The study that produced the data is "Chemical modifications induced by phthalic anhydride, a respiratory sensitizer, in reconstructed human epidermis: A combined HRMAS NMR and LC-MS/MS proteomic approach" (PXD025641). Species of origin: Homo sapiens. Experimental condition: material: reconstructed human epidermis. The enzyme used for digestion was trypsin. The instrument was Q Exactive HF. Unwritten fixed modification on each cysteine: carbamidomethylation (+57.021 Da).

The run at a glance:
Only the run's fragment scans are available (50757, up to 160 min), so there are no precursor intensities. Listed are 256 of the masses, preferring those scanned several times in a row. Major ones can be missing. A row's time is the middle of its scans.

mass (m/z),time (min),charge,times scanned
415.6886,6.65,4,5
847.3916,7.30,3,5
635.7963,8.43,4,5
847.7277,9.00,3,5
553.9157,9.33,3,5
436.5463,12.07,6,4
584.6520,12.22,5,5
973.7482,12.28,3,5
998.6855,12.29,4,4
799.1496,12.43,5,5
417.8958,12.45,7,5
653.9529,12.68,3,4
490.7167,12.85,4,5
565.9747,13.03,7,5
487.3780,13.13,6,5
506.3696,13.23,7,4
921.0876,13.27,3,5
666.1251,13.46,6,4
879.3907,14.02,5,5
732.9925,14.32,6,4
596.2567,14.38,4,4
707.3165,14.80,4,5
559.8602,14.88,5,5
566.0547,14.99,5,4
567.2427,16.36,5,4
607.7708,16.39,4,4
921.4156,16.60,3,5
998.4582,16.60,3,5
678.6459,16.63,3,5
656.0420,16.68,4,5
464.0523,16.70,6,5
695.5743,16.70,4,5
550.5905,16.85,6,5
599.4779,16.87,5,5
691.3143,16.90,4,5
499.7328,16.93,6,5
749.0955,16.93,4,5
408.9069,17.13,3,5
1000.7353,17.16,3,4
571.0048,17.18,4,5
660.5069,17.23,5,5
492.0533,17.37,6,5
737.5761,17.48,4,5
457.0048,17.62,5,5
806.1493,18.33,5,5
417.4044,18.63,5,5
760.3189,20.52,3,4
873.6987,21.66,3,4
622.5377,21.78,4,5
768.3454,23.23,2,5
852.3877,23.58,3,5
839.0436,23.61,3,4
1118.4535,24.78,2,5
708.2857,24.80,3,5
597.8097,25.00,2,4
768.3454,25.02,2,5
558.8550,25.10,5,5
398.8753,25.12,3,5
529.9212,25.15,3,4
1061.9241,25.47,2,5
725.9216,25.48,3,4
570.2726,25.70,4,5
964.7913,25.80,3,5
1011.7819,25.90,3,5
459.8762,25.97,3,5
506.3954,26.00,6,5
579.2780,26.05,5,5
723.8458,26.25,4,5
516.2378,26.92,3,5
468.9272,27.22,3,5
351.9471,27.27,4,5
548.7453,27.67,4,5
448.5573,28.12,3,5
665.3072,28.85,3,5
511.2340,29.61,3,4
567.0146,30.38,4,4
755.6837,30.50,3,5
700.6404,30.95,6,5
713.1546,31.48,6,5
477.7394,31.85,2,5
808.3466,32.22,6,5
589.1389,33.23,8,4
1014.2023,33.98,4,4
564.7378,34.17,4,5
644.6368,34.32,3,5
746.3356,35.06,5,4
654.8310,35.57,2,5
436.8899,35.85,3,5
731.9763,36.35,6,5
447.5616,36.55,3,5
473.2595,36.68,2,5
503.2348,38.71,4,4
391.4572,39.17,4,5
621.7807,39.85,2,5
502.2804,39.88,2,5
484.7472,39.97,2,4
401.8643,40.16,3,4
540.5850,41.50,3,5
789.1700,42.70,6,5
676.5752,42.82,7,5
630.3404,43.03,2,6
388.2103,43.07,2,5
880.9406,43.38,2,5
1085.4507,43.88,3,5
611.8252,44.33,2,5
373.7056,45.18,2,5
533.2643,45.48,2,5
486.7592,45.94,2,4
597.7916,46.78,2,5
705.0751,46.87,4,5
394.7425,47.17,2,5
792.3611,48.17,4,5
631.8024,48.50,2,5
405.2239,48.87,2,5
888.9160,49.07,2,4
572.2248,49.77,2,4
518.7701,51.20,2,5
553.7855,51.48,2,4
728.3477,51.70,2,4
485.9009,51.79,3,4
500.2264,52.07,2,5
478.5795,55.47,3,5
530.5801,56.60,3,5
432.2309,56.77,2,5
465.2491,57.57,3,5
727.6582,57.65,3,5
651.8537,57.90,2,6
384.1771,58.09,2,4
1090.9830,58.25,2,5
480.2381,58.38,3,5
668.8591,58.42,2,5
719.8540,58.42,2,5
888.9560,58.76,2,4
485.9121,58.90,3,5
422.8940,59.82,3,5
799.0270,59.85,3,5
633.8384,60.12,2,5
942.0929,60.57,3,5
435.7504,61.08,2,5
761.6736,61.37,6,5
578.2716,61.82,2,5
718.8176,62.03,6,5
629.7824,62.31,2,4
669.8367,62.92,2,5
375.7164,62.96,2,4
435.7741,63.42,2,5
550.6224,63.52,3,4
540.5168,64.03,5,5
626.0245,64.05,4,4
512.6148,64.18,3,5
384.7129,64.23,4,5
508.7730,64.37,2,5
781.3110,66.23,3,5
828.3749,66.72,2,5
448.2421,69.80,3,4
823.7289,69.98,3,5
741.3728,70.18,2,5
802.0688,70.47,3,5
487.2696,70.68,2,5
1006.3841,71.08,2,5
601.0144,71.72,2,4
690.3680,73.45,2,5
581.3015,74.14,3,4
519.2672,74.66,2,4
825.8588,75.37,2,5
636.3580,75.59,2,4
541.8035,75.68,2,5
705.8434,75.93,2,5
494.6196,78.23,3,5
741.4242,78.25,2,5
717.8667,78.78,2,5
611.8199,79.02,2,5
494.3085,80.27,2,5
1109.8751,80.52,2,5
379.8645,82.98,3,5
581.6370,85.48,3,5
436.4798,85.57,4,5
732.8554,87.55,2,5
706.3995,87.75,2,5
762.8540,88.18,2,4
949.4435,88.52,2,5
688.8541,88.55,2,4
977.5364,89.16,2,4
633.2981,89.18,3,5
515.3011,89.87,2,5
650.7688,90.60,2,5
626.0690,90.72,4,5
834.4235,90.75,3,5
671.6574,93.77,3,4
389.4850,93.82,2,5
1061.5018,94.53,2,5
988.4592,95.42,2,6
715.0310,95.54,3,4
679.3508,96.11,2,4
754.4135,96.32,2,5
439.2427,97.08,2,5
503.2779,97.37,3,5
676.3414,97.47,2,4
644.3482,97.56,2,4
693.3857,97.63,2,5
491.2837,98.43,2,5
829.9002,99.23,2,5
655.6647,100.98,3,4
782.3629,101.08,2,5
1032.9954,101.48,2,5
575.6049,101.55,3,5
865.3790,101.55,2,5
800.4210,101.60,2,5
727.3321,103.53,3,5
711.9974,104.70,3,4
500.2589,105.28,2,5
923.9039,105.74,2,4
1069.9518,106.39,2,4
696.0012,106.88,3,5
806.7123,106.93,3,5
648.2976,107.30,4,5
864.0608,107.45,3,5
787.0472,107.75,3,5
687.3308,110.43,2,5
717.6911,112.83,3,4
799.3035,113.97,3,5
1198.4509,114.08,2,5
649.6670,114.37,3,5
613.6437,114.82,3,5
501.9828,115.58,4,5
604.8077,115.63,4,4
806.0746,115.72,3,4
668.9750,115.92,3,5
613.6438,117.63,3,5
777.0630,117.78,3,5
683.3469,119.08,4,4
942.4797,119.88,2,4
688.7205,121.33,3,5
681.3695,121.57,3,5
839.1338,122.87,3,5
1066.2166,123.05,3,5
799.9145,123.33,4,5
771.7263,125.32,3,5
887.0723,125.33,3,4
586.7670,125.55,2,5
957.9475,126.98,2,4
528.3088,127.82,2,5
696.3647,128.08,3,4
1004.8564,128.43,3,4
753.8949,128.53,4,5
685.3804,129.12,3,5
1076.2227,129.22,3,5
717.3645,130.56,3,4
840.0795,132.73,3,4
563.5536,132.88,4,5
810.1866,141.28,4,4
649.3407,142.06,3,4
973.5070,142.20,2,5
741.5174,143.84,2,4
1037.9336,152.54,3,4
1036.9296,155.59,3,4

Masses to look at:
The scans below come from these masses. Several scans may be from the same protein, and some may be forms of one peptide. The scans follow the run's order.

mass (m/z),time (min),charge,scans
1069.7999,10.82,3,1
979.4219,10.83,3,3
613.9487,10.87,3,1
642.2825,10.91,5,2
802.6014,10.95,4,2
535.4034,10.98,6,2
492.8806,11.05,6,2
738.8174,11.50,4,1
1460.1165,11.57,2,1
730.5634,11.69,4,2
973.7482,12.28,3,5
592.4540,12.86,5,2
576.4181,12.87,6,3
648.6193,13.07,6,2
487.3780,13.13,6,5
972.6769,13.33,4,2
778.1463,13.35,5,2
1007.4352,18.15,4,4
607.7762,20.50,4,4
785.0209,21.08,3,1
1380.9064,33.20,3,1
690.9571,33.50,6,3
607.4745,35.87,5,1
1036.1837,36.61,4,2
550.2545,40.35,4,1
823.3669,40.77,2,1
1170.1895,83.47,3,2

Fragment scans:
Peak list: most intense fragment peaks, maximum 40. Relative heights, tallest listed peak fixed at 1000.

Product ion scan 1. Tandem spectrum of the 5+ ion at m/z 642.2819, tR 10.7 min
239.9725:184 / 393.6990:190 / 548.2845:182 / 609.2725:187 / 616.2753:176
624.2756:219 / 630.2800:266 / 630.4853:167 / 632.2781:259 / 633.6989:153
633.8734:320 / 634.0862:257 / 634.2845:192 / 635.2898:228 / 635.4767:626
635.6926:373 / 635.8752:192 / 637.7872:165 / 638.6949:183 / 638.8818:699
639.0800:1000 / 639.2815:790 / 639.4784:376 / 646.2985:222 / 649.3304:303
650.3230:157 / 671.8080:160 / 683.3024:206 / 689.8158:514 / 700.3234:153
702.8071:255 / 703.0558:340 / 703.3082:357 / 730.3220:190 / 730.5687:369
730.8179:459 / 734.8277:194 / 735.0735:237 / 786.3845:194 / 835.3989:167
Sequence: GGR(cit)QGYHHEHSVDSSGHSGSHHSHTTSQGR - less likely, 20%; GGRQGYHHEHSVDSSGHSGSHHSHTTSQGR via the M+1 peak - less likely, 10%; GGRQ(deam)GYHHEHSVDSSGHSGSHHSHTTSQGR - less likely, 5%; anything else - more likely than not, 65%
Fragment matches for the leading candidate: y7++ at 393.6990; y5+ at 548.2845; y11-NH3++ at 609.2725; b11++ at 624.2756; y12-NH3++ at 637.7872; precursor-NH3^5 at 638.8818; precursor-NH3^5 isotope at 639.0800; precursor-NH3^5 2nd isotope at 639.2815; precursor-NH3^5 3rd isotope at 639.4784; y12++ at 646.2985; y6+ at 649.3304; y20+++ at 683.3024; y13++ at 689.8158; y7+ at 786.3845

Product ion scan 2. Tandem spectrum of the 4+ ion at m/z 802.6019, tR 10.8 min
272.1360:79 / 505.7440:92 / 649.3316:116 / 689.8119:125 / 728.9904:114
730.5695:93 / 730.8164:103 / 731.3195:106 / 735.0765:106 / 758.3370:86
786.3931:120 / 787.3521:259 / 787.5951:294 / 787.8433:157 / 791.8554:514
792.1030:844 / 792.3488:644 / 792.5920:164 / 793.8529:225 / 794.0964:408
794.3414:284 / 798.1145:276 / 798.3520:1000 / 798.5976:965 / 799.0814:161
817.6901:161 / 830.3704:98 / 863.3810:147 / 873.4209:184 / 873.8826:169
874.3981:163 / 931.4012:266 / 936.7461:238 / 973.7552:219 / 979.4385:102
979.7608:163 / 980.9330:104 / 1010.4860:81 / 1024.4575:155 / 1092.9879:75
Sequence: GGR(cit)QGYHHEHSVDSSGHSGSHHSHTTSQGR - highly likely, 85%; anything else - less likely, 15%
Fragment matches: b3+ at 272.1360; y9++ at 505.7440; y6+ at 649.3316; y13++ at 689.8119; y21+++ at 728.9904; b13++ at 731.3195; y14++ at 758.3370; y7+ at 786.3931; precursor-H2O++++ at 798.1145; precursor-NH3++++ at 798.3520; precursor-NH3++++ isotope at 798.5976; y23+++ at 817.6901; y16++ at 830.3704; y24+++ at 863.3810; y8+ at 873.4209; y17++ at 873.8826; y18++ at 931.4012; y26+++ at 936.7461; y27+++ at 979.4385; y19++ at 980.9330; y9+ at 1010.4860; y20++ at 1024.4575; y21++ at 1092.9879

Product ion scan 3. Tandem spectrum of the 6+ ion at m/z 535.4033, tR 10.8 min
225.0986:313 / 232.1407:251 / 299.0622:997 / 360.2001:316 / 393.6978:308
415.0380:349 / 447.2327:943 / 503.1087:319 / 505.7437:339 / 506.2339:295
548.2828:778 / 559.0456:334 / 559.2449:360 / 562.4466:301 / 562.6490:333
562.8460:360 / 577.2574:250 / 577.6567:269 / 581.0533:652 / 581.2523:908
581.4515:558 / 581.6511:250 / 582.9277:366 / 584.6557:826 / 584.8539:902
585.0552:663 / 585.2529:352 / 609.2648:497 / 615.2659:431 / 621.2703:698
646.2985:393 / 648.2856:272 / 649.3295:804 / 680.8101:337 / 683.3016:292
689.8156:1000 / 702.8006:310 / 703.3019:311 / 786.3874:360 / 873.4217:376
Same neutral mass as scan 2, in a different charge state and at about the same time. A modification may sit on another residue here, which would move the fragments between the two sites. Shared peaks include scan 2's y6+, y7+, y8+, y9++ and y13++.
Sequence: GGRQ(deam)GYHHEHSVDSSGHSGSHHSHTTSQGR - about even, 60%; GGRQGYHHEHSVDSSGHSGSHHSHTTSQGR via the M+1 peak - less likely, 30%
A deamidated peptide is hard to tell from a heavier isotope of the unmodified one.
Fragment matches for the leading candidate: internal HS at 225.0986; y2+ at 232.1407; y3+ at 360.2001; y7++ at 393.6978; y4+ at 447.2327; y9++ at 505.7437; internal RQ(deam)GY at 506.2339; y5+ at 548.2828; y17+++ at 582.9277; b11-H2O++ at 615.2659; y18+++ at 621.2703; y12++ at 646.2985; y6+ at 649.3295; y13-H2O++ at 680.8101; y20+++ at 683.3016; y13++ at 689.8156; y7+ at 786.3874; y8+ at 873.4217

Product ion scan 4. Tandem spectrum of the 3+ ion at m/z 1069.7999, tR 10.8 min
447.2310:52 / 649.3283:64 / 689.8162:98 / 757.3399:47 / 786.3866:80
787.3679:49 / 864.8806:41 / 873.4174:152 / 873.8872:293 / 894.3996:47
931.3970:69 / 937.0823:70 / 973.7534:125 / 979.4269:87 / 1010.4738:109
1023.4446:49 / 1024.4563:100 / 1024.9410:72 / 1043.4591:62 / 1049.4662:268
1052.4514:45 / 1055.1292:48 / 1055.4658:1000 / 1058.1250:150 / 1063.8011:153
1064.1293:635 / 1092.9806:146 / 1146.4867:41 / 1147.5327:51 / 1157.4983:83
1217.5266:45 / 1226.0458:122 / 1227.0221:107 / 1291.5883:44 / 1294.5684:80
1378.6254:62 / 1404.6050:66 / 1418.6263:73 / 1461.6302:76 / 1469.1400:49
Same neutral mass as scan 2, in a different charge state and at about the same time. The peaks in common include that scan's y8+, y9+, y13++, y17++, y18++, y20++, y21++ and y27+++.
Sequence: GGR(cit)QGYHHEHSVDSSGHSGSHHSHTTSQGR - highly likely, 95%
Fragment matches: y4+ at 447.2310; y6+ at 649.3283; y13++ at 689.8162; b7+ at 757.3399; y7+ at 786.3866; y17-H2O++ at 864.8806; y8+ at 873.4174; y17++ at 873.8872; b8+ at 894.3996; y18++ at 931.3970; y27+++ at 979.4269; y9+ at 1010.4738; b9+ at 1023.4446; y20++ at 1024.4563; precursor-H2O+++ at 1063.8011; precursor-NH3+++ at 1064.1293; y21++ at 1092.9806; y10+ at 1147.5327; y22++ at 1157.4983; y23++ at 1226.0458; y12+ at 1291.5883; y24++ at 1294.5684; y13+ at 1378.6254; y26++ at 1404.6050; b13+ at 1461.6302

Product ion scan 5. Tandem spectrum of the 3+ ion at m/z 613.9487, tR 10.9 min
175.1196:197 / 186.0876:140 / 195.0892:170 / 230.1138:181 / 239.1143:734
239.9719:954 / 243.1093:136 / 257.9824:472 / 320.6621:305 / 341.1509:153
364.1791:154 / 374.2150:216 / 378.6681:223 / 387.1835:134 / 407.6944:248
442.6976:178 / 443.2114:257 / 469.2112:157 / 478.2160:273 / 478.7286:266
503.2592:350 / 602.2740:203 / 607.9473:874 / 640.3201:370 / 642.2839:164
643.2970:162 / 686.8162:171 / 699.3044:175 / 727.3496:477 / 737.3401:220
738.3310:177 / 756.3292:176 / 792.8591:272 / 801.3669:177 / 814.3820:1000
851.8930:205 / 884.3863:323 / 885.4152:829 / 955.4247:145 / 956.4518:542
Sequence: HTQTSSGGQAASSHEQAR - almost certain, 99%
Fragment matches: y1+ at 175.1196; internal GQ at 186.0876; internal TQ at 230.1138; b2+ at 239.1143; internal GGQ at 243.1093; y5++ at 320.6621; b7-H2O++ at 341.1509; y6++ at 364.1791; y3+ at 374.2150; b8++ at 378.6681; y7++ at 407.6944; b9++ at 442.6976; y8++ at 443.2114; b10-H2O++ at 469.2112; b10++ at 478.2160; y9++ at 478.7286; y4+ at 503.2592; precursor-H2O+++ at 607.9473; y5+ at 640.3201; b6+ at 642.2839; y13++ at 643.2970; y14++ at 686.8162; b7+ at 699.3044; y6+ at 727.3496; y15++ at 737.3401; b8+ at 756.3292; y16-NH3++ at 792.8591; y16++ at 801.3669; y7+ at 814.3820; y17++ at 851.8930; b9+ at 884.3863; y8+ at 885.4152; b10+ at 955.4247; y9+ at 956.4518

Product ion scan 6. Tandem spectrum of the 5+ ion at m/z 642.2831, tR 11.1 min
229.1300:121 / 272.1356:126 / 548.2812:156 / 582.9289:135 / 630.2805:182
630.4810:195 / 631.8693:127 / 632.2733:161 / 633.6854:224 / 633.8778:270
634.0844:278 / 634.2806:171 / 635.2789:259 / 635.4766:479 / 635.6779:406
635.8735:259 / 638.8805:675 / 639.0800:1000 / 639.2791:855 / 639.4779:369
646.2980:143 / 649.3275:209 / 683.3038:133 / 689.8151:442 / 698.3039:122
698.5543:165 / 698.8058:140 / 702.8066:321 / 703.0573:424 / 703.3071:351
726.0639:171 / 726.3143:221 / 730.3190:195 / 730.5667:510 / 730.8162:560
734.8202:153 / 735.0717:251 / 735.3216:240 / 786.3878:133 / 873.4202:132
Sequence: GGR(cit)QGYHHEHSVDSSGHSGSHHSHTTSQGR - less likely, 30%; GGRQGYHHEHSVDSSGHSGSHHSHTTSQGR via the M+1 peak - less likely, 5%; anything else - more likely than not, 65%
A deamidated peptide is hard to tell from a heavier isotope of the unmodified one.
Fragment matches for the leading candidate: b3+ at 272.1356; y5+ at 548.2812; y17+++ at 582.9289; precursor-NH3^5 at 638.8805; precursor-NH3^5 isotope at 639.0800; precursor-NH3^5 2nd isotope at 639.2791; precursor-NH3^5 3rd isotope at 639.4779; y12++ at 646.2980; y6+ at 649.3275; y20+++ at 683.3038; y13++ at 689.8151; y7+ at 786.3878; y8+ at 873.4202

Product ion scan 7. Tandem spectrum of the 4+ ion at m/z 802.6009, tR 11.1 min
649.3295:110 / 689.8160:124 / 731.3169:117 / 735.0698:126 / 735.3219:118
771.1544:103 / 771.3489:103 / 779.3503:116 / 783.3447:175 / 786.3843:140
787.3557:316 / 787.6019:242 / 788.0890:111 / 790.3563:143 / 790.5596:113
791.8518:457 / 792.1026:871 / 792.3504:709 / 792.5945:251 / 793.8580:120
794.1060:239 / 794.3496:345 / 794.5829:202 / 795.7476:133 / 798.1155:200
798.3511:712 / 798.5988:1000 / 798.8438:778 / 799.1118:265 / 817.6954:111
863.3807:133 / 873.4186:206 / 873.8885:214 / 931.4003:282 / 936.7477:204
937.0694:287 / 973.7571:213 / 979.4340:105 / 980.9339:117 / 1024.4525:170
Sequence: GGR(cit)QGYHHEHSVDSSGHSGSHHSHTTSQGR - less likely, 30%; anything else - more likely than not, 70%
Fragment matches: y6+ at 649.3295; y13++ at 689.8160; b13++ at 731.3169; y7+ at 786.3843; precursor-NH3++++ at 798.3511; precursor-NH3++++ isotope at 798.5988; precursor-NH3++++ 2nd isotope at 798.8438; y23+++ at 817.6954; y24+++ at 863.3807; y8+ at 873.4186; y17++ at 873.8885; y18++ at 931.4003; y26+++ at 936.7477; y27+++ at 979.4340; y19++ at 980.9339; y20++ at 1024.4525

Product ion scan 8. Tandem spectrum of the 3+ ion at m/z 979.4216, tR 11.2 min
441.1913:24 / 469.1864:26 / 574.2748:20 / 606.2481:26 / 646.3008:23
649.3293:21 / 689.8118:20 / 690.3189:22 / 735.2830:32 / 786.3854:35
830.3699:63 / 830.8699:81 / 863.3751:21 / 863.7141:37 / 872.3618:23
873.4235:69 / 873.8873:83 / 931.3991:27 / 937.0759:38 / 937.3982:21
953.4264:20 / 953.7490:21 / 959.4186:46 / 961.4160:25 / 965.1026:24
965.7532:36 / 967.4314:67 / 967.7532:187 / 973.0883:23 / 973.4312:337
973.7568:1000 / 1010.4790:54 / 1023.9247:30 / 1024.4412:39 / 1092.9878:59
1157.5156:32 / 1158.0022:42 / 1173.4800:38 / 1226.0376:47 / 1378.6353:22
Against scan 4, this peptide measures about 271.13 Da lighter. Shared peaks include that scan's y13+, y13++, y17++, y18++, y20++, y21++, y22++ and y23++.
Sequence: QGYHHEHSVDSSGHSGSHHSHTTSQGR - almost certain, 99%
Fragment matches: b4-NH3+ at 469.1864; y10++ at 574.2748; b5-NH3+ at 606.2481; y12++ at 646.3008; y6+ at 649.3293; y13++ at 689.8118; y13++ isotope at 690.3189; b6-NH3+ at 735.2830; y7+ at 786.3854; y16++ at 830.3699; y16++ isotope at 830.8699; y24+++ at 863.3751; y24+++ isotope at 863.7141; y8+ at 873.4235; y17++ at 873.8873; y18++ at 931.3991; precursor-H2O+++ at 973.4312; precursor-NH3+++ at 973.7568; y9+ at 1010.4790; b19-NH3++ at 1023.9247; y20++ at 1024.4412; y21++ at 1092.9878; y22++ at 1157.5156; b10-NH3+ at 1173.4800; y23++ at 1226.0376; y13+ at 1378.6353

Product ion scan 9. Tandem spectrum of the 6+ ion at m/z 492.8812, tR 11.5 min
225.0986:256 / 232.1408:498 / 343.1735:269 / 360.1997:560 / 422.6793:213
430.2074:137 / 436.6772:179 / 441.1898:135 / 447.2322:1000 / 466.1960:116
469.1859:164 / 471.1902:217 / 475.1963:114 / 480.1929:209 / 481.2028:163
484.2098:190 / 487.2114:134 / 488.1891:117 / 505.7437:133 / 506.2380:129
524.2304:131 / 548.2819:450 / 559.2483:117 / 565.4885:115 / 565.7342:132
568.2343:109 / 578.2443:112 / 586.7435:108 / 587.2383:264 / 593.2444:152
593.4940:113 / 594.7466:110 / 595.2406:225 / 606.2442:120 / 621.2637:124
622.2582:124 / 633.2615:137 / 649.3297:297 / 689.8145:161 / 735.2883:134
Sequence: QGYHHEHSVDSSGH(ox)SGSHHSHTTSQGR - less likely, 15%; QGYHHEH(ox)SVDSSGHSGSHHSHTTSQGR - less likely, 15%; QGYHH(ox)EHSVDSSGHSGSHHSHTTSQGR - less likely, 5%; anything else - more likely than not, 65%
Too few site-determining ions to place the modification firmly.
Fragment matches for the leading candidate: internal HS at 225.0986; y2+ at 232.1408; y3-NH3+ at 343.1735; y3+ at 360.1997; y4-NH3+ at 430.2074; b7-NH3++ at 436.6772; y4+ at 447.2322; b4-NH3+ at 469.1859; b8-NH3++ at 480.1929; y9++ at 505.7437; y5+ at 548.2819; y16+++ at 559.2483; b10-H2O++ at 586.7435; b10-NH3++ at 587.2383; b5-NH3+ at 606.2442; y6+ at 649.3297; y13++ at 689.8145; b6-NH3+ at 735.2883

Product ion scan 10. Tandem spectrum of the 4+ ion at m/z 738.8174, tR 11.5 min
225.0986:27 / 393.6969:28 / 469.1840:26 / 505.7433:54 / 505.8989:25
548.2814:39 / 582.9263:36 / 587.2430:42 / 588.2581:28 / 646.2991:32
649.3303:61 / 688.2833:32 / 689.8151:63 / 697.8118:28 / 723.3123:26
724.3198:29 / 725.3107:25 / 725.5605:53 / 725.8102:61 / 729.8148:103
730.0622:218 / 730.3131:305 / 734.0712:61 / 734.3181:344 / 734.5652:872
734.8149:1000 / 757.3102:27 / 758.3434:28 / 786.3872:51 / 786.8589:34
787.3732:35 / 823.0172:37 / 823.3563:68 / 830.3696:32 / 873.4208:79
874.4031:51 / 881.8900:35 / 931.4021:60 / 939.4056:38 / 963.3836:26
Sequence: not identified

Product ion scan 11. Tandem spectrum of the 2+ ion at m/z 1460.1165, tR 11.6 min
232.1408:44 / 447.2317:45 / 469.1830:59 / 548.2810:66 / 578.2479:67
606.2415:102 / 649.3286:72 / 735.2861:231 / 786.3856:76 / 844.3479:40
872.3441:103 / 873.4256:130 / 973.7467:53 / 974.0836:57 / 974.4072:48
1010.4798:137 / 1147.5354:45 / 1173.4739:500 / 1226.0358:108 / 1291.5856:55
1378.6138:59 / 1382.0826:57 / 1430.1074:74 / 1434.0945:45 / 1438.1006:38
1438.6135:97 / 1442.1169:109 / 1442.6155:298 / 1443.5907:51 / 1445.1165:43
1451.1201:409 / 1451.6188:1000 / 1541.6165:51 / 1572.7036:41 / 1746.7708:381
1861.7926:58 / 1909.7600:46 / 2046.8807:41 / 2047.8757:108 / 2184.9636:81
Against scan 8, the neutral mass is about 17.02 Da lighter. Recurring here: scan 8's y6+, y7+, y8+, y9+, y13+ and y23++.
Sequence: (pyro)-QGYHHEHSVDSSGHSGSHHSHTTSQGR - almost certain, 99%
Fragment matches: y2+ at 232.1408; y4+ at 447.2317; b4+ at 469.1830; y5+ at 548.2810; a5+ at 578.2479; b5+ at 606.2415; y6+ at 649.3286; b6+ at 735.2861; y7+ at 786.3856; a7+ at 844.3479; b7+ at 872.3441; y8+ at 873.4256; y9+ at 1010.4798; y10+ at 1147.5354; b10+ at 1173.4739; y23++ at 1226.0358; y12+ at 1291.5856; y13+ at 1378.6138; precursor-H2O++ at 1451.1201; precursor-NH3++ at 1451.6188; b14+ at 1541.6165; y15+ at 1572.7036; y17+ at 1746.7708; y18+ at 1861.7926; b18+ at 1909.7600; y20+ at 2047.8757; y21+ at 2184.9636

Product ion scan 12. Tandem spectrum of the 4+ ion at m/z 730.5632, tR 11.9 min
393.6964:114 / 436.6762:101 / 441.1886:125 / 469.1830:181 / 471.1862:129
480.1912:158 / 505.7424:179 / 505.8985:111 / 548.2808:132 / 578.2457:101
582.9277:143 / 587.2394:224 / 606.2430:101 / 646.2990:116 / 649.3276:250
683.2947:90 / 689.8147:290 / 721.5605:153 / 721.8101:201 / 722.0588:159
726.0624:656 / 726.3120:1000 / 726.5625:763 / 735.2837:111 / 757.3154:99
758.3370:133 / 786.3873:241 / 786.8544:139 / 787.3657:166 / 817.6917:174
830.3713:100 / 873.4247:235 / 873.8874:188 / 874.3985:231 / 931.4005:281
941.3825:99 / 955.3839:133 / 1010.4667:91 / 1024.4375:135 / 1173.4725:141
The same neutral mass as scan 11, at another charge and at about the same time. The peaks in common include that scan's b4+, b5+, b6+, b10+, y5+, y6+, y7+ and y8+.
Sequence: (pyro)-QGYHHEHSVDSSGHSGSHHSHTTSQGR - almost certain, 99%
Fragment matches: y7++ at 393.6964; b7++ at 436.6762; a4+ at 441.1886; b4+ at 469.1830; b8-H2O++ at 471.1862; b8++ at 480.1912; y9++ at 505.7424; y14+++ at 505.8985; y5+ at 548.2808; a5+ at 578.2457; y17+++ at 582.9277; b10++ at 587.2394; b5+ at 606.2430; y12++ at 646.2990; y6+ at 649.3276; y13++ at 689.8147; precursor-H2O++++ at 726.0624; precursor-NH3++++ at 726.3120; precursor-NH3++++ isotope at 726.5625; b6+ at 735.2837; y14++ at 758.3370; y7+ at 786.3873; y15++ at 786.8544; y23+++ at 817.6917; y16++ at 830.3713; y8+ at 873.4247; y17++ at 873.8874; y18++ at 931.4005; b18++ at 955.3839; b10+ at 1173.4725

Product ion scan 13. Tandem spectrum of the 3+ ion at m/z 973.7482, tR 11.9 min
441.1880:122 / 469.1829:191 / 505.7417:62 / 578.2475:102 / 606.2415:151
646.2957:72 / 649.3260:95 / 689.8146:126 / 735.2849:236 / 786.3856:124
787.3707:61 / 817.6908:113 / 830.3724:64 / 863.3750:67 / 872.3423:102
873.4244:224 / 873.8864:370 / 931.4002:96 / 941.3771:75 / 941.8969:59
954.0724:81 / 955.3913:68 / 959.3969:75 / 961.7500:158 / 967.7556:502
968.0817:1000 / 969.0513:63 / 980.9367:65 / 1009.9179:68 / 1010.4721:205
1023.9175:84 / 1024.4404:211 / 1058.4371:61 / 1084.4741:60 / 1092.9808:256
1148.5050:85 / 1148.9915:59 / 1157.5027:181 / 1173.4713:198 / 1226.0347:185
Same neutral mass as scan 12, in a different charge state and at about the same time. The peaks in common include scan 12's y7+, y8+, y9++, y12++, y13++, y16++, y17++ and y18++.
Sequence: (pyro)-QGYHHEHSVDSSGHSGSHHSHTTSQGR - almost certain, 99%
Fragment matches: a4+ at 441.1880; b4+ at 469.1829; y9++ at 505.7417; a5+ at 578.2475; b5+ at 606.2415; y12++ at 646.2957; y6+ at 649.3260; y13++ at 689.8146; b6+ at 735.2849; y7+ at 786.3856; y16++ at 830.3724; y24+++ at 863.3750; b7+ at 872.3423; y8+ at 873.4244; y17++ at 873.8864; y18++ at 931.4002; b18++ at 955.3913; precursor-NH3+++ at 968.0817; y19++ at 980.9367; y9+ at 1010.4721; b19++ at 1023.9175; b9+ at 1058.4371; y21-NH3++ at 1084.4741; y21++ at 1092.9808; y22-H2O++ at 1148.5050; y22-NH3++ at 1148.9915; y22++ at 1157.5027; b10+ at 1173.4713; y23++ at 1226.0347

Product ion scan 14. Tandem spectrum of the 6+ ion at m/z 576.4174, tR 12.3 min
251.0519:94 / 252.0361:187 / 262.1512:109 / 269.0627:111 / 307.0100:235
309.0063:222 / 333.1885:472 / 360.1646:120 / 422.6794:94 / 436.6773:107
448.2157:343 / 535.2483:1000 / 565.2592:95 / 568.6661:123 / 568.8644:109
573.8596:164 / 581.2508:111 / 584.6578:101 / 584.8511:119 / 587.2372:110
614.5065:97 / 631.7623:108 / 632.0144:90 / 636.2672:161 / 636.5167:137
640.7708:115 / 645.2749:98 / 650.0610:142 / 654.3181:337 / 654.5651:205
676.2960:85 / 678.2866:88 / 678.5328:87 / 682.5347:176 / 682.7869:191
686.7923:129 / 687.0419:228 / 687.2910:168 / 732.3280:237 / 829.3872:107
Sequence: QGYHHEHSVDSSGHSGSHHSHTTSQ(deam)GRSDASR - less likely, 25%; QGYHHEHSVDSSGHSGSHHSHTTSQGRSDASR via the M+1 peak - less likely, 15%; Q(deam)GYHHEHSVDSSGHSGSHHSHTTSQGRSDASR - less likely, 15%; anything else - about even, 45%
A deamidated peptide is hard to tell from a heavier isotope of the unmodified one.
Fragment matches for the leading candidate: y2+ at 262.1512; y3+ at 333.1885; b7-NH3++ at 436.6773; y4+ at 448.2157; y5+ at 535.2483; b10-NH3++ at 587.2372; b12++ at 682.7869

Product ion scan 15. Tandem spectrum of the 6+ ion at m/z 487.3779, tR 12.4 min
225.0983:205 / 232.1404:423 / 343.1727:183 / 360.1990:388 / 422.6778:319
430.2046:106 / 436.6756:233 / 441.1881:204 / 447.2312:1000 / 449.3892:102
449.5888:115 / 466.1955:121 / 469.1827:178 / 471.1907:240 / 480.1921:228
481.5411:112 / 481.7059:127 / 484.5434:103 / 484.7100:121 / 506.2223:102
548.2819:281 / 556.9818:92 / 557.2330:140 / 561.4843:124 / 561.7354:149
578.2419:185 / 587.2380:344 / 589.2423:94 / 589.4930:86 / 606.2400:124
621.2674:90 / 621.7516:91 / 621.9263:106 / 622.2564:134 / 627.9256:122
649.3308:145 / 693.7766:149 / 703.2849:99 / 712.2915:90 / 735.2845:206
The same neutral mass as scan 12, at another charge. Shared peaks include scan 12's b4+, b5+, b6+, b7++, b8++, b10++, y5+ and y6+.
Sequence: (pyro)-QGYHHEHSVDSSGHSGSHHSHTTSQGR - highly likely, 90%
Fragment matches: internal HS at 225.0983; y2+ at 232.1404; y3-NH3+ at 343.1727; y3+ at 360.1990; y4-NH3+ at 430.2046; b7++ at 436.6756; a4+ at 441.1881; y4+ at 447.2312; b4+ at 469.1827; b8-H2O++ at 471.1907; b8++ at 480.1921; precursor-NH3^6 at 484.5434; precursor-NH3^6 isotope at 484.7100; y5+ at 548.2819; b10++ at 587.2380; b5+ at 606.2400; y18+++ at 621.2674; b11-H2O++ at 621.7516; b11-H2O++ isotope at 622.2564; y6+ at 649.3308; b13-H2O++ at 693.7766; b6+ at 735.2845

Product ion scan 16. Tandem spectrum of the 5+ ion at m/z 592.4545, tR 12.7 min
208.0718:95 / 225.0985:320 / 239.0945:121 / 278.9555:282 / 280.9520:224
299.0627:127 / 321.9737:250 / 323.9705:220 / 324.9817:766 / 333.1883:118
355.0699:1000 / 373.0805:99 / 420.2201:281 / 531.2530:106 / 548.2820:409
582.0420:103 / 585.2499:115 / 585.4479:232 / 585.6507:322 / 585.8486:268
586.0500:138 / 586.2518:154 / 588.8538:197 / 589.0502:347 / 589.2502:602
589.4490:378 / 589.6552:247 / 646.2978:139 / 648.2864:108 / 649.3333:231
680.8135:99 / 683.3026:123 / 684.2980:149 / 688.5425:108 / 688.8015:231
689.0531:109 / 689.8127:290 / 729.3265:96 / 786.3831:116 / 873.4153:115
Sequence: QGYHHEHSVDSSGHSGSHHSHTTSQGR, carrying a sodium ion in place of a proton (+21.982 Da) at an undetermined site - about even, 40%; anything else - about even, 60%
Fragment matches: y5-NH3+ at 531.2530; y5+ at 548.2820; precursor-H2O^5 at 588.8538; precursor-NH3^5 at 589.0502; precursor-NH3^5 isotope at 589.2502; precursor-NH3^5 2nd isotope at 589.4490; precursor-NH3^5 3rd isotope at 589.6552; y12++ at 646.2978; y6+ at 649.3333; y13-H2O++ at 680.8135; y20+++ at 683.3026; y13++ at 689.8127; y7+ at 786.3831; y8+ at 873.4153

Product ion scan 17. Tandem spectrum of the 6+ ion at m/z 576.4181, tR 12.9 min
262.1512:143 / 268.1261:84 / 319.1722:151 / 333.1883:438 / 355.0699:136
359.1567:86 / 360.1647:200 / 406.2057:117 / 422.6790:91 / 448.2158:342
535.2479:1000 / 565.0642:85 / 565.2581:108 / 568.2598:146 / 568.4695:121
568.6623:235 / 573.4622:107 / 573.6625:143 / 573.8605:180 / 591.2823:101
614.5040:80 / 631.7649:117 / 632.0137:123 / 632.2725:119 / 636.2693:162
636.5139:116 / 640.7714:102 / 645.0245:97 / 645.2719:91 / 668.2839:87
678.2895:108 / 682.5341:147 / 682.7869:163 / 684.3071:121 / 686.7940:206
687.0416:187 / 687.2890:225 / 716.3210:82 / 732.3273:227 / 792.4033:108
Sequence: QGYHHEHSVDSSGHSGSHHSHTTSQGRSDASR via the M+1 peak - less likely, 25%; QGYHHEHSVDSSGHSGSHHSHTTSQ(deam)GRSDASR - less likely, 20%; Q(deam)GYHHEHSVDSSGHSGSHHSHTTSQGRSDASR - less likely, 10%; anything else - about even, 45%
A deamidated peptide is hard to tell from a heavier isotope of the unmodified one.
Fragment matches for the leading candidate: y2+ at 262.1512; y5++ at 268.1261; y3+ at 333.1883; y4+ at 448.2158; y5+ at 535.2479; b12++ at 682.7869

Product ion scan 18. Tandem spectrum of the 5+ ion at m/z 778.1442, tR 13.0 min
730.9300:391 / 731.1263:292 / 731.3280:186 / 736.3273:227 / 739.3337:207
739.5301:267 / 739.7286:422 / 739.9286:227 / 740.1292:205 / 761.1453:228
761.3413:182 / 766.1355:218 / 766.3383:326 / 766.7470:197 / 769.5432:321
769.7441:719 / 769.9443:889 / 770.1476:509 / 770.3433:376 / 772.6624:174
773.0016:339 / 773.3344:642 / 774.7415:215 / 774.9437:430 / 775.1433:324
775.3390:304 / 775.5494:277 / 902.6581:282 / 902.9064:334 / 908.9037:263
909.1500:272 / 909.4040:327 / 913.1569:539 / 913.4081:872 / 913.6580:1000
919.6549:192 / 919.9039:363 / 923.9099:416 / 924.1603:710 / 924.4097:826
Sequence: no reliable match

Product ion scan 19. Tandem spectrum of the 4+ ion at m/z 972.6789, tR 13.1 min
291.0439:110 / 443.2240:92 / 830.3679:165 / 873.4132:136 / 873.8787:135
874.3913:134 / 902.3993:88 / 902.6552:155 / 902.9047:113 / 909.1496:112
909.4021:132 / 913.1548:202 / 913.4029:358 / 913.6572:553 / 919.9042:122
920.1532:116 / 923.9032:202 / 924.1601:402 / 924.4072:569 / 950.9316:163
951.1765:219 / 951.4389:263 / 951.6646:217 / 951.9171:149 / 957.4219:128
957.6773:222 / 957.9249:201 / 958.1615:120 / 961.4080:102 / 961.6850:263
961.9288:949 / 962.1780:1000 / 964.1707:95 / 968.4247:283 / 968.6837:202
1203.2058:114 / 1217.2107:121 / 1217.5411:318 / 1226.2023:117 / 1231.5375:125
Sequence: GHPGSSRGGRQ(deam)GYHHEHSVDSSGHSGSHHSHTTSQGR via the M+2 peak - about even, 45%; GHPGSSRGGRQGYHHEHSVDSSGHSGSHHSHTTSQGR via the M+3 peak - less likely, 15%; anything else - about even, 40%
A deamidated peptide is hard to tell from a heavier isotope of the unmodified one.
Fragment matches for the leading candidate: y16++ at 830.3679; y8+ at 873.4132; y17++ at 873.8787; b17++ at 919.9042; y36++++ at 957.9249; y11-NH3+ at 1217.5411

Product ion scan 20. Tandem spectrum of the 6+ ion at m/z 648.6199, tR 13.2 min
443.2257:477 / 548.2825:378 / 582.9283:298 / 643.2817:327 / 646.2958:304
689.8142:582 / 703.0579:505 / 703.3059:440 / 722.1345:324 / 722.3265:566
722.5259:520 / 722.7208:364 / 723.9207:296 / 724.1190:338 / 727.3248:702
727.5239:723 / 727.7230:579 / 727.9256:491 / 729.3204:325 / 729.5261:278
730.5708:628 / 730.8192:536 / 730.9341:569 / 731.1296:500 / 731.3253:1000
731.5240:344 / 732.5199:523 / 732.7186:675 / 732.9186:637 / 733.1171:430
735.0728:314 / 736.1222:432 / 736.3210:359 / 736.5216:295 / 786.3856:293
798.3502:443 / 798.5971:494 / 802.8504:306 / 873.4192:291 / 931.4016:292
Sequence: GHPGSSRGGRQGYHHEHSVDSSGHSGSHHSHTTSQGR via the M+2 peak - less likely, 35%; GHPGSSRGGRQ(deam)GYHHEHSVDSSGHSGSHHSHTTSQGR via the M+1 peak - less likely, 25%; anything else - about even, 40%
A deamidated peptide is hard to tell from a heavier isotope of the unmodified one.
Fragment matches for the leading candidate: y5+ at 548.2825; y17+++ at 582.9283; y12++ at 646.2958; y13++ at 689.8142; y7+ at 786.3856; y8+ at 873.4192; y18++ at 931.4016

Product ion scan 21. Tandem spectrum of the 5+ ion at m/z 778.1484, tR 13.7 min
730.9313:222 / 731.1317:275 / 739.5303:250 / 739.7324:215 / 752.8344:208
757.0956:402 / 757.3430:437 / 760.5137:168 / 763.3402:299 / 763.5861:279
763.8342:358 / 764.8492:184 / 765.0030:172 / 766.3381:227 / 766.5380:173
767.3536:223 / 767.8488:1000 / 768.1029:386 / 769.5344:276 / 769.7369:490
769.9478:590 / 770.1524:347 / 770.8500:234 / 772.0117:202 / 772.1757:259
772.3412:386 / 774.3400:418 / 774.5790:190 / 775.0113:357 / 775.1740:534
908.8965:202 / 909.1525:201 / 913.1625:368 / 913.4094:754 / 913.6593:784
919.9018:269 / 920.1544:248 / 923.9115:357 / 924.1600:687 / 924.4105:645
Sequence: GHPGSSRGGRQGYHHEHSVDSSGHSGSHHSHTTSQGR via the M+2 peak - less likely, 25%; GHPGSSRGGRQ(deam)GYHHEHSVDSSGHSGSHHSHTTSQGR via the M+1 peak - less likely, 10%; GHPGSSRGGRQGYHHEHSVDSSGHSGSHHSHTTSQ(deam)GR via the M+1 peak - less likely, 5%; anything else - about even, 60%
A deamidated peptide is hard to tell from a heavier isotope of the unmodified one.
Fragment matches for the leading candidate: y22+++ at 772.0117; y22+++ isotope at 772.3412; precursor-NH3^5 at 774.3400; b27+++ at 913.4094

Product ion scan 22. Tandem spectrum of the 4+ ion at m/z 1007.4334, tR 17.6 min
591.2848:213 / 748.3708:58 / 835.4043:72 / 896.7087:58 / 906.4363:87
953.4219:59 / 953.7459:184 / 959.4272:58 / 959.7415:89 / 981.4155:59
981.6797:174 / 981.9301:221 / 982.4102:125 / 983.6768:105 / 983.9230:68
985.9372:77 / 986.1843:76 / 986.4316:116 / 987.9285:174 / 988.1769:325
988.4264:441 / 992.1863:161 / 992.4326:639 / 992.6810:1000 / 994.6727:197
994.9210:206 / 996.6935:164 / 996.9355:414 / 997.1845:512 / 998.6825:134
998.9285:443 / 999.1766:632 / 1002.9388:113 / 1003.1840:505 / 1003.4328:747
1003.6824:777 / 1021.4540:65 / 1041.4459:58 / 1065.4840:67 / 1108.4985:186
Sequence: QGYHHEHSVDSSGHSGSHHSHTTSQGRSDASRGQSGSR via the M+2 peak - less likely, 20%; QGYHHEHSVDSSGHSGSHHSHTTSQGRSDASRGQ(deam)SGSR via the M+1 peak - less likely, 15%; QGYHHEHSVDSSGHSGSHHSHTTSQ(deam)GRSDASRGQSGSR via the M+1 peak - less likely, 10%; Q(deam)GYHHEHSVDSSGHSGSHHSHTTSQGRSDASRGQSGSR via the M+1 peak - less likely, 10%; anything else - about even, 45%
A deamidated peptide is hard to tell from a heavier isotope of the unmodified one.
Fragment matches for the leading candidate: y6+ at 591.2848

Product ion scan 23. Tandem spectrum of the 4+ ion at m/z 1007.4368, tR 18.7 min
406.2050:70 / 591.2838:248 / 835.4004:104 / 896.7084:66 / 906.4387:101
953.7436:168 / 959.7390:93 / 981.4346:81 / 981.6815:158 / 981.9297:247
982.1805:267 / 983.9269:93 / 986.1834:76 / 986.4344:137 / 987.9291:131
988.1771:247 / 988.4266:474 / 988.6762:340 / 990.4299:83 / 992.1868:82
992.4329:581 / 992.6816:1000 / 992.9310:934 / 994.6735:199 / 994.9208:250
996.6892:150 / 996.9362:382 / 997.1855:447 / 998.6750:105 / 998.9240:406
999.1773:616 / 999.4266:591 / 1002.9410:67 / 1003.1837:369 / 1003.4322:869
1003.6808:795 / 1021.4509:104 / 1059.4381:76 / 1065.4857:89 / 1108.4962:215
Sequence: QGYHHEHSVDSSGHSGSHHSHTTSQGRSDASRGQ(deam)SGSR via the M+1 peak - less likely, 20%; Q(deam)GYHHEHSVDSSGHSGSHHSHTTSQGRSDASRGQSGSR via the M+1 peak - less likely, 15%; QGYHHEHSVDSSGHSGSHHSHTTSQ(deam)GRSDASRGQSGSR via the M+1 peak - less likely, 10%; QGYHHEHSVDSSGHSGSHHSHTTSQGRSDASRGQSGSR via the M+2 peak - less likely, 10%; anything else - about even, 45%
A deamidated peptide is hard to tell from a heavier isotope of the unmodified one.
Fragment matches for the leading candidate: y4+ at 406.2050; y8+ at 835.4004; y9+ at 906.4387; y11+ at 1108.4962

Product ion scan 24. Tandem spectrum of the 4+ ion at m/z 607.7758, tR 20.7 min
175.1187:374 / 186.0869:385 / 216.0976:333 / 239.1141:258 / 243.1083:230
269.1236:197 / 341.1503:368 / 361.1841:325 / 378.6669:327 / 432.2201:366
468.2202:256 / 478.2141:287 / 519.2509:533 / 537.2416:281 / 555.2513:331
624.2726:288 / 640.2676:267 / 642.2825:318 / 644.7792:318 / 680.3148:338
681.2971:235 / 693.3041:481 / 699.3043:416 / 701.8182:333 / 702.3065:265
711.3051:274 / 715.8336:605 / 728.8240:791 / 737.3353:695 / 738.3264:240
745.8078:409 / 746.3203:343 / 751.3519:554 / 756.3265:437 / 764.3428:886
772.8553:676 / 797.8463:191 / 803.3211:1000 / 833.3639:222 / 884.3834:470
Against scan 5, this peptide measures about 588.25 Da heavier. Shared peaks include that scan's b2+, b6+, b7+, b8+, b8++, b9+, b10++ and y1+. Moved by the same mass, divided by the ion's charge: scan 5's y7++ to 701.8182 (y13++ here), y8++ to 737.3353 (y14++ here), y9++ to 772.8553 (y15++ here).
Sequence: HTQTSSGGQAASSHEQAR(cit)SSAGER - highly likely, 90%
Fragment matches: y1+ at 175.1187; internal GQ at 186.0869; internal SAG at 216.0976; b2+ at 239.1141; internal GGQ at 243.1083; b5-H2O++ at 269.1236; b7-H2O++ at 341.1503; y3+ at 361.1841; b8++ at 378.6669; y4+ at 432.2201; b4+ at 468.2202; b10++ at 478.2141; y5+ at 519.2509; b5-H2O+ at 537.2416; b5+ at 555.2513; b6-H2O+ at 624.2726; b6+ at 642.2825; b7-H2O+ at 681.2971; y13-NH3++ at 693.3041; b7+ at 699.3043; y13++ at 701.8182; y14-NH3++ at 728.8240; y14++ at 737.3353; b8+ at 756.3265; y23+++ at 764.3428; y15++ at 772.8553; b16++ at 797.8463; b17++ at 833.3639; b9+ at 884.3834

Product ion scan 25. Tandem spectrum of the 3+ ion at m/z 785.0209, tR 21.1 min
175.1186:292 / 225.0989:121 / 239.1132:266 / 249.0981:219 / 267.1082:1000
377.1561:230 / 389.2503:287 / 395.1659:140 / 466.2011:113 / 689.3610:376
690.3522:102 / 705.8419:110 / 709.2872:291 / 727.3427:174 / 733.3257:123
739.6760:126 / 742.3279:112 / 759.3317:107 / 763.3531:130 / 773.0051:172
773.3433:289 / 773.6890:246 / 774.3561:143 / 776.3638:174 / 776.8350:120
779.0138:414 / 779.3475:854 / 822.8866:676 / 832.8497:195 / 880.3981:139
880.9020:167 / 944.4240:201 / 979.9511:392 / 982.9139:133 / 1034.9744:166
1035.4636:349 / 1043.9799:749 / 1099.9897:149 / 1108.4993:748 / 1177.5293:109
Sequence: HEQAQDSSRHSASQDGQDTIR - almost certain, 99%
Fragment matches: y1+ at 175.1186; internal HS at 225.0989; a2+ at 239.1132; b2-H2O+ at 249.0981; b2+ at 267.1082; b3-H2O+ at 377.1561; y3+ at 389.2503; b3+ at 395.1659; b4+ at 466.2011; y6+ at 689.3610; b6+ at 709.2872; y13-NH3++ at 727.3427; precursor-H2O+++ at 779.0138; precursor-NH3+++ at 779.3475; y15++ at 822.8866; b15++ at 832.8497; y16++ at 880.3981; y16++ isotope at 880.9020; y17++ at 944.4240; y18++ at 979.9511; b18++ at 982.9139; y19-H2O++ at 1034.9744; y19-NH3++ at 1035.4636; y19++ at 1043.9799; y20-NH3++ at 1099.9897; y20++ at 1108.4993; y11+ at 1177.5293

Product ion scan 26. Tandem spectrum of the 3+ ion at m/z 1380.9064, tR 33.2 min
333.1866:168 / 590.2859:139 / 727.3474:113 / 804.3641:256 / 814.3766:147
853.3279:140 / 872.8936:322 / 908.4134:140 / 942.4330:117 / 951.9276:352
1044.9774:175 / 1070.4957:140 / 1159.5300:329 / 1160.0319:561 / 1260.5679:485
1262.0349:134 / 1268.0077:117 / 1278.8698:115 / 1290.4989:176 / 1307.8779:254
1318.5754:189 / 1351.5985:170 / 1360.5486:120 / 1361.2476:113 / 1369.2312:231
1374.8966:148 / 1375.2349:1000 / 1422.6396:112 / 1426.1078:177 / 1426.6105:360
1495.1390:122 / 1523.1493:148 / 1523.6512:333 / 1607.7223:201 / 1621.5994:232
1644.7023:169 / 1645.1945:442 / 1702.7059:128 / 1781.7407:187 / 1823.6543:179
Sequence: GYSGSQASDNEGHSEDSDTQSVSAHGQAGSHQQSHQESAR - highly likely, 90%
Fragment matches: y3+ at 333.1866; y5+ at 590.2859; y6+ at 727.3474; y15++ at 804.3641; y7+ at 814.3766; b9+ at 853.3279; y16++ at 872.8936; y17++ at 908.4134; y8+ at 942.4330; y18++ at 951.9276; y20++ at 1044.9774; y9+ at 1070.4957; y22++ at 1159.5300; y22++ isotope at 1160.0319; y24++ at 1260.5679; b13+ at 1290.4989; y12+ at 1351.5985; precursor-H2O+++ at 1374.8966; precursor-NH3+++ at 1375.2349; y13+ at 1422.6396; y27++ at 1426.1078; y27++ isotope at 1426.6105; y29++ at 1523.1493; y29++ isotope at 1523.6512; y15+ at 1607.7223; b16+ at 1621.5994; y31++ at 1644.7023; y31++ isotope at 1645.1945; b18+ at 1823.6543

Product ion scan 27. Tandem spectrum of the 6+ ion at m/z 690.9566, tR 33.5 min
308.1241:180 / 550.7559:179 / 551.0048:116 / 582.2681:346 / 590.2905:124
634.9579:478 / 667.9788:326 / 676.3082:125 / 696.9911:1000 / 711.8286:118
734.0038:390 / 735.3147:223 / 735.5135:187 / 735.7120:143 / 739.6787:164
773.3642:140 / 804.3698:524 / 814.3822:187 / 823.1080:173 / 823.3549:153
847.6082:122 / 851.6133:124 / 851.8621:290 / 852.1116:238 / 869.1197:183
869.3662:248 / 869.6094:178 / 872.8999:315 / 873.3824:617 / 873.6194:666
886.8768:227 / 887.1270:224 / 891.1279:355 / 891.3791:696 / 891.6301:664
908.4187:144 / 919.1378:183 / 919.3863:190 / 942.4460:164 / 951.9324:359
The same neutral mass as scan 26, at another charge and at about the same time. The peaks in common include scan 26's y5+, y7+, y8+, y15++, y16++, y17++ and y18++.
Sequence: GYSGSQASDNEGHSEDSDTQSVSAHGQAGSHQQSHQESAR - highly likely, 90%
Fragment matches: b3+ at 308.1241; y16+++ at 582.2681; y5+ at 590.2905; y18+++ at 634.9579; y19+++ at 667.9788; y12++ at 676.3082; y20+++ at 696.9911; y13++ at 711.8286; y21+++ at 739.6787; y22+++ at 773.3642; y15++ at 804.3698; y7+ at 814.3822; y16++ at 872.8999; y17++ at 908.4187; y8+ at 942.4460; y18++ at 951.9324

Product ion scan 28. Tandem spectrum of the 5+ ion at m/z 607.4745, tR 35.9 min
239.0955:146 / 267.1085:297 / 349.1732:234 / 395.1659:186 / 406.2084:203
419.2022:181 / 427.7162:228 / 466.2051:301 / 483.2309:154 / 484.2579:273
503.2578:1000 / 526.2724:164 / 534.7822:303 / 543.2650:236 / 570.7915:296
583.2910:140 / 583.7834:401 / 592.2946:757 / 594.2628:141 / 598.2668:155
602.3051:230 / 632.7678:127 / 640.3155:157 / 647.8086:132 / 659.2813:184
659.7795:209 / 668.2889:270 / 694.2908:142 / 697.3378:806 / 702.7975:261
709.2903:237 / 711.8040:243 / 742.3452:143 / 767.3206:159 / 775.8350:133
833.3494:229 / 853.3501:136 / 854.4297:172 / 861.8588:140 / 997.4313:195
Sequence: HEQAQ(deam)DSSRHSASQDGQDTIRGHPGSSR via the M+1 peak - about even, 55%; HEQAQDSSRHSASQ(deam)DGQDTIRGHPGSSR via the M+1 peak - less likely, 25%; HEQAQDSSRHSASQDGQ(deam)DTIRGHPGSSR via the M+1 peak - less likely, 5%; anything else - less likely, 15%
Fragment matches for the leading candidate: b2+ at 267.1085; y7++ at 349.1732; b3+ at 395.1659; y4+ at 406.2084; b4+ at 466.2051; y5+ at 503.2578; y11-NH3++ at 583.2910; b11++ at 632.7678; y6+ at 640.3155; b12-H2O++ at 659.2813; b12-NH3++ at 659.7795; b12++ at 668.2889; y7+ at 697.3378; b13-H2O++ at 702.7975; b13++ at 711.8040; b14-NH3++ at 767.3206; b14++ at 775.8350; b15++ at 833.3494; b16-NH3++ at 853.3501; b16++ at 861.8588

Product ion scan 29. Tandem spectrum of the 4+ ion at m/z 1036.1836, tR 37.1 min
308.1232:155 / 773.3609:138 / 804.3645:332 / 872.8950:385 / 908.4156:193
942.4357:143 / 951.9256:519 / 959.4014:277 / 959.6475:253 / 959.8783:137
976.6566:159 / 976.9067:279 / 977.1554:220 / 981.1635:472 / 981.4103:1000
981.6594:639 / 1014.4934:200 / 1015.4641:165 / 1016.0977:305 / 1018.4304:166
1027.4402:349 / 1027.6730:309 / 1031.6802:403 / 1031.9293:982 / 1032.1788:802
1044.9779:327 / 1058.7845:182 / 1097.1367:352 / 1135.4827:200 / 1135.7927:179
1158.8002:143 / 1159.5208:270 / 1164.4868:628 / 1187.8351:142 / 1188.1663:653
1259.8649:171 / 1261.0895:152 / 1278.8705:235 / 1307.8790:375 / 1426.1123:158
Sequence: GYSGSQASDNEGHSEDSDTQSVSAHGQAGSHQQSHQESAR via the M+1 peak - more likely than not, 75%; GYSGSQASDN(deam)EGHSEDSDTQSVSAHGQAGSHQQSHQESAR - less likely, 10%; anything else - less likely, 15%
A deamidated peptide is hard to tell from a heavier isotope of the unmodified one.
Fragment matches for the leading candidate: b3+ at 308.1232; y22+++ at 773.3609; y15++ at 804.3645; y16++ at 872.8950; y17++ at 908.4156; y8+ at 942.4357; y18++ at 951.9256; precursor-NH3++++ at 1031.6802; precursor-NH3++++ isotope at 1031.9293; precursor-NH3++++ 2nd isotope at 1032.1788; y20++ at 1044.9779; y30+++ at 1058.7845; y34+++ at 1187.8351; y34+++ isotope at 1188.1663; y27++ at 1426.1123

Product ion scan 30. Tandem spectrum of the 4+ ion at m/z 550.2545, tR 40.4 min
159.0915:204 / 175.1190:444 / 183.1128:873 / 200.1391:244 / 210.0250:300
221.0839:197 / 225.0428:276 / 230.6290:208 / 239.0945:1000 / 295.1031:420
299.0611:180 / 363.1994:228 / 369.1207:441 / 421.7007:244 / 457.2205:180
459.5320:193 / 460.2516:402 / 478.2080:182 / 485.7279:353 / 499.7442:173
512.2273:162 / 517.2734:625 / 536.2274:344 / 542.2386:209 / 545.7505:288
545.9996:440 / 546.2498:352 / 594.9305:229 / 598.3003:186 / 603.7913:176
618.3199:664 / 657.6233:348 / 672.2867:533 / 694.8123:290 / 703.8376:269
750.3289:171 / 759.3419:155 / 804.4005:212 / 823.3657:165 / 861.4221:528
Sequence: QVSTHEQSESSHGWTGPSTR - almost certain, 99%
Fragment matches: immonium W at 159.0915; y1+ at 175.1190; a2+ at 200.1391; y4++ at 230.6290; y3+ at 363.1994; y4+ at 460.2516; y9++ at 499.7442; y5+ at 517.2734; precursor-H2O++++ at 545.7505; precursor-NH3++++ at 545.9996; precursor-NH3++++ isotope at 546.2498; y16+++ at 594.9305; y6+ at 618.3199; y18+++ at 657.6233; y13++ at 694.8123; y14-NH3++ at 750.3289; y7+ at 804.4005; y15++ at 823.3657; y8+ at 861.4221

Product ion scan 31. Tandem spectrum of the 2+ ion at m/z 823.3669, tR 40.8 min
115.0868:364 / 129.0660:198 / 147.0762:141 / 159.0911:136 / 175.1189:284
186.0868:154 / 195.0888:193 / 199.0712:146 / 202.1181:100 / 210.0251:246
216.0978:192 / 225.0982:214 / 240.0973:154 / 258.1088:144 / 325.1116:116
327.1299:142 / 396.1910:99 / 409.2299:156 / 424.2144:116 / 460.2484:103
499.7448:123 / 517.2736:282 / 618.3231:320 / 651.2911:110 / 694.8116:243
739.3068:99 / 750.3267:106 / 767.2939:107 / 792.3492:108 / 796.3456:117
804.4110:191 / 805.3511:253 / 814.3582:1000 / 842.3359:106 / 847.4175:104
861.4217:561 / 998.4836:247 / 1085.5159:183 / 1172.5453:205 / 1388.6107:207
Against scan 30, this peptide measures about 552.27 Da lighter. The peaks in common include that scan's y1+, y4+, y5+, y6+, y7+, y8+, y9++ and y13++.
Sequence: EQSESSHGWTGPSTR - almost certain, 99%
Fragment matches: immonium W at 159.0911; y1+ at 175.1189; internal HG at 195.0888; internal QS at 216.0978; internal SH at 225.0982; b2-H2O+ at 240.0973; b2+ at 258.1088; b3-H2O+ at 327.1299; y4+ at 460.2484; y9++ at 499.7448; y5+ at 517.2736; y6+ at 618.3231; y12++ at 651.2911; y13++ at 694.8116; y14-NH3++ at 750.3267; b7-H2O+ at 767.2939; y7+ at 804.4110; precursor-H2O++ at 814.3582; b8+ at 842.3359; y8+ at 861.4217; y9+ at 998.4836; y10+ at 1085.5159; y11+ at 1172.5453; y13+ at 1388.6107

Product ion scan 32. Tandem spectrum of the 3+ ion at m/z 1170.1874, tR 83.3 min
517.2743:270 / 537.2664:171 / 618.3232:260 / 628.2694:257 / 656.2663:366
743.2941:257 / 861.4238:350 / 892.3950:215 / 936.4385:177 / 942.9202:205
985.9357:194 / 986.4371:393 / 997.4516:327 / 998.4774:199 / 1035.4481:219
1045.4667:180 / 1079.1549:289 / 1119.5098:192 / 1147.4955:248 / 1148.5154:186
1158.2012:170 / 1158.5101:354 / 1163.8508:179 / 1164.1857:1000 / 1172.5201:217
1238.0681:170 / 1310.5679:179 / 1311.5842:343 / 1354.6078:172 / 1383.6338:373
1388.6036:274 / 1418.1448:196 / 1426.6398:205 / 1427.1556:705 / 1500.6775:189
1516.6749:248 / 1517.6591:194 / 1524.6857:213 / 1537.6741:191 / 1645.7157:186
Sequence: SGETSGHSGSFLYQVSTHEQSESSHGWTGPSTR via the M+1 peak - about even, 40%; SGETSGHSGSFLYQVSTHEQ(deam)SESSHGWTGPSTR - less likely, 30%; SGETSGHSGSFLYQ(deam)VSTHEQSESSHGWTGPSTR - less likely, 15%; anything else - less likely, 15%
Fragment matches for the leading candidate: y5+ at 517.2743; y6+ at 618.3232; a7+ at 628.2694; b7+ at 656.2663; b8+ at 743.2941; y8+ at 861.4238; y18++ at 985.9357; y18++ isotope at 986.4371; y9+ at 998.4774; y19++ at 1035.4481; a12+ at 1119.5098; b12+ at 1147.4955; precursor-H2O+++ at 1163.8508; precursor-NH3+++ at 1164.1857; y21-NH3++ at 1172.5201; b13+ at 1310.5679; y24++ at 1354.6078; y13+ at 1388.6036; y26-NH3++ at 1418.1448; y26++ at 1426.6398; y14+ at 1516.6749; b15+ at 1537.6741; y15+ at 1645.7157

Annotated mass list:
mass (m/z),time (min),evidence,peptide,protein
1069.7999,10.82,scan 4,GGR(cit)QGYHHEHSVDSSGHSGSHHSHTTSQGR,FLG
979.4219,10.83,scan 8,QGYHHEHSVDSSGHSGSHHSHTTSQGR,FLG
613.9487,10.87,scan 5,HTQTSSGGQAASSHEQAR,FLG
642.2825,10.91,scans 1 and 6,GGR(cit)QGYHHEHSVDSSGHSGSHHSHTTSQGR (only a guess),"FLG, if the peptide is right"
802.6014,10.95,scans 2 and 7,GGR(cit)QGYHHEHSVDSSGHSGSHHSHTTSQGR,FLG
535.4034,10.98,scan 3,GGRQ(deam)GYHHEHSVDSSGHSGSHHSHTTSQGR (uncertain),FLG
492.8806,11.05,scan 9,QGYHHEHSVDSSGH(ox)SGSHHSHTTSQGR (only a guess),"FLG, if the peptide is right"
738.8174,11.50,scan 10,unassigned,-
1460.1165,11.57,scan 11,(pyro)-QGYHHEHSVDSSGHSGSHHSHTTSQGR,FLG
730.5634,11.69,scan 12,(pyro)-QGYHHEHSVDSSGHSGSHHSHTTSQGR,FLG
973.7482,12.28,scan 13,(pyro)-QGYHHEHSVDSSGHSGSHHSHTTSQGR,FLG
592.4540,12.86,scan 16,"QGYHHEHSVDSSGHSGSHHSHTTSQGR plus a sodium ion in place of a proton (+21.982 Da), site not determined (only a guess)","FLG, if the peptide is right"
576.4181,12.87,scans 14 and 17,QGYHHEHSVDSSGHSGSHHSHTTSQGRSDASR via the M+1 peak (only a guess),"FLG, if the peptide is right"
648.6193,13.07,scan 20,GHPGSSRGGRQGYHHEHSVDSSGHSGSHHSHTTSQGR via the M+2 peak (only a guess),"FLG, if the peptide is right"
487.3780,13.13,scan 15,(pyro)-QGYHHEHSVDSSGHSGSHHSHTTSQGR,FLG
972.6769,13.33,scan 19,GHPGSSRGGRQ(deam)GYHHEHSVDSSGHSGSHHSHTTSQGR via the M+2 peak (only a guess),"FLG, if the peptide is right"
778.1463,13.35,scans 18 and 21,GHPGSSRGGRQGYHHEHSVDSSGHSGSHHSHTTSQGR via the M+2 peak (only a guess),"FLG, if the peptide is right"
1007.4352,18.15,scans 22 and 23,QGYHHEHSVDSSGHSGSHHSHTTSQGRSDASRGQ(deam)SGSR via the M+1 peak (only a guess),"FLG, if the peptide is right"
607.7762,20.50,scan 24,HTQTSSGGQAASSHEQAR(cit)SSAGER,FLG
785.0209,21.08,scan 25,HEQAQDSSRHSASQDGQDTIR,FLG
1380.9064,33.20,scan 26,GYSGSQASDNEGHSEDSDTQSVSAHGQAGSHQQSHQESAR,FLG
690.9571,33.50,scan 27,GYSGSQASDNEGHSEDSDTQSVSAHGQAGSHQQSHQESAR,FLG
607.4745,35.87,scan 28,HEQAQ(deam)DSSRHSASQDGQDTIRGHPGSSR via the M+1 peak (uncertain),FLG
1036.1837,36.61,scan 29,GYSGSQASDNEGHSEDSDTQSVSAHGQAGSHQQSHQESAR via the M+1 peak (uncertain),FLG
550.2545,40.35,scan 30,QVSTHEQSESSHGWTGPSTR,FLG
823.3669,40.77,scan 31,EQSESSHGWTGPSTR,FLG
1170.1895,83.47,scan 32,SGETSGHSGSFLYQVSTHEQSESSHGWTGPSTR via the M+1 peak (modification uncertain),FLG

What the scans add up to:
- Scans 2, 3, 4, 5, 8, 11, 12, 13, 15, 24, 25, 26, 27, 28, 29, 30, 31 and 32: 10 peptides of Filaggrin (FLG, P20930). These scans cover residues 2630-2653, 2686-2725, 2728-2760 and 2767-2824 of its 4061 residues. Scans 1, 6, 7, 9, 14, 16, 17, 19, 20, 21, 22 and 23 may belong here too.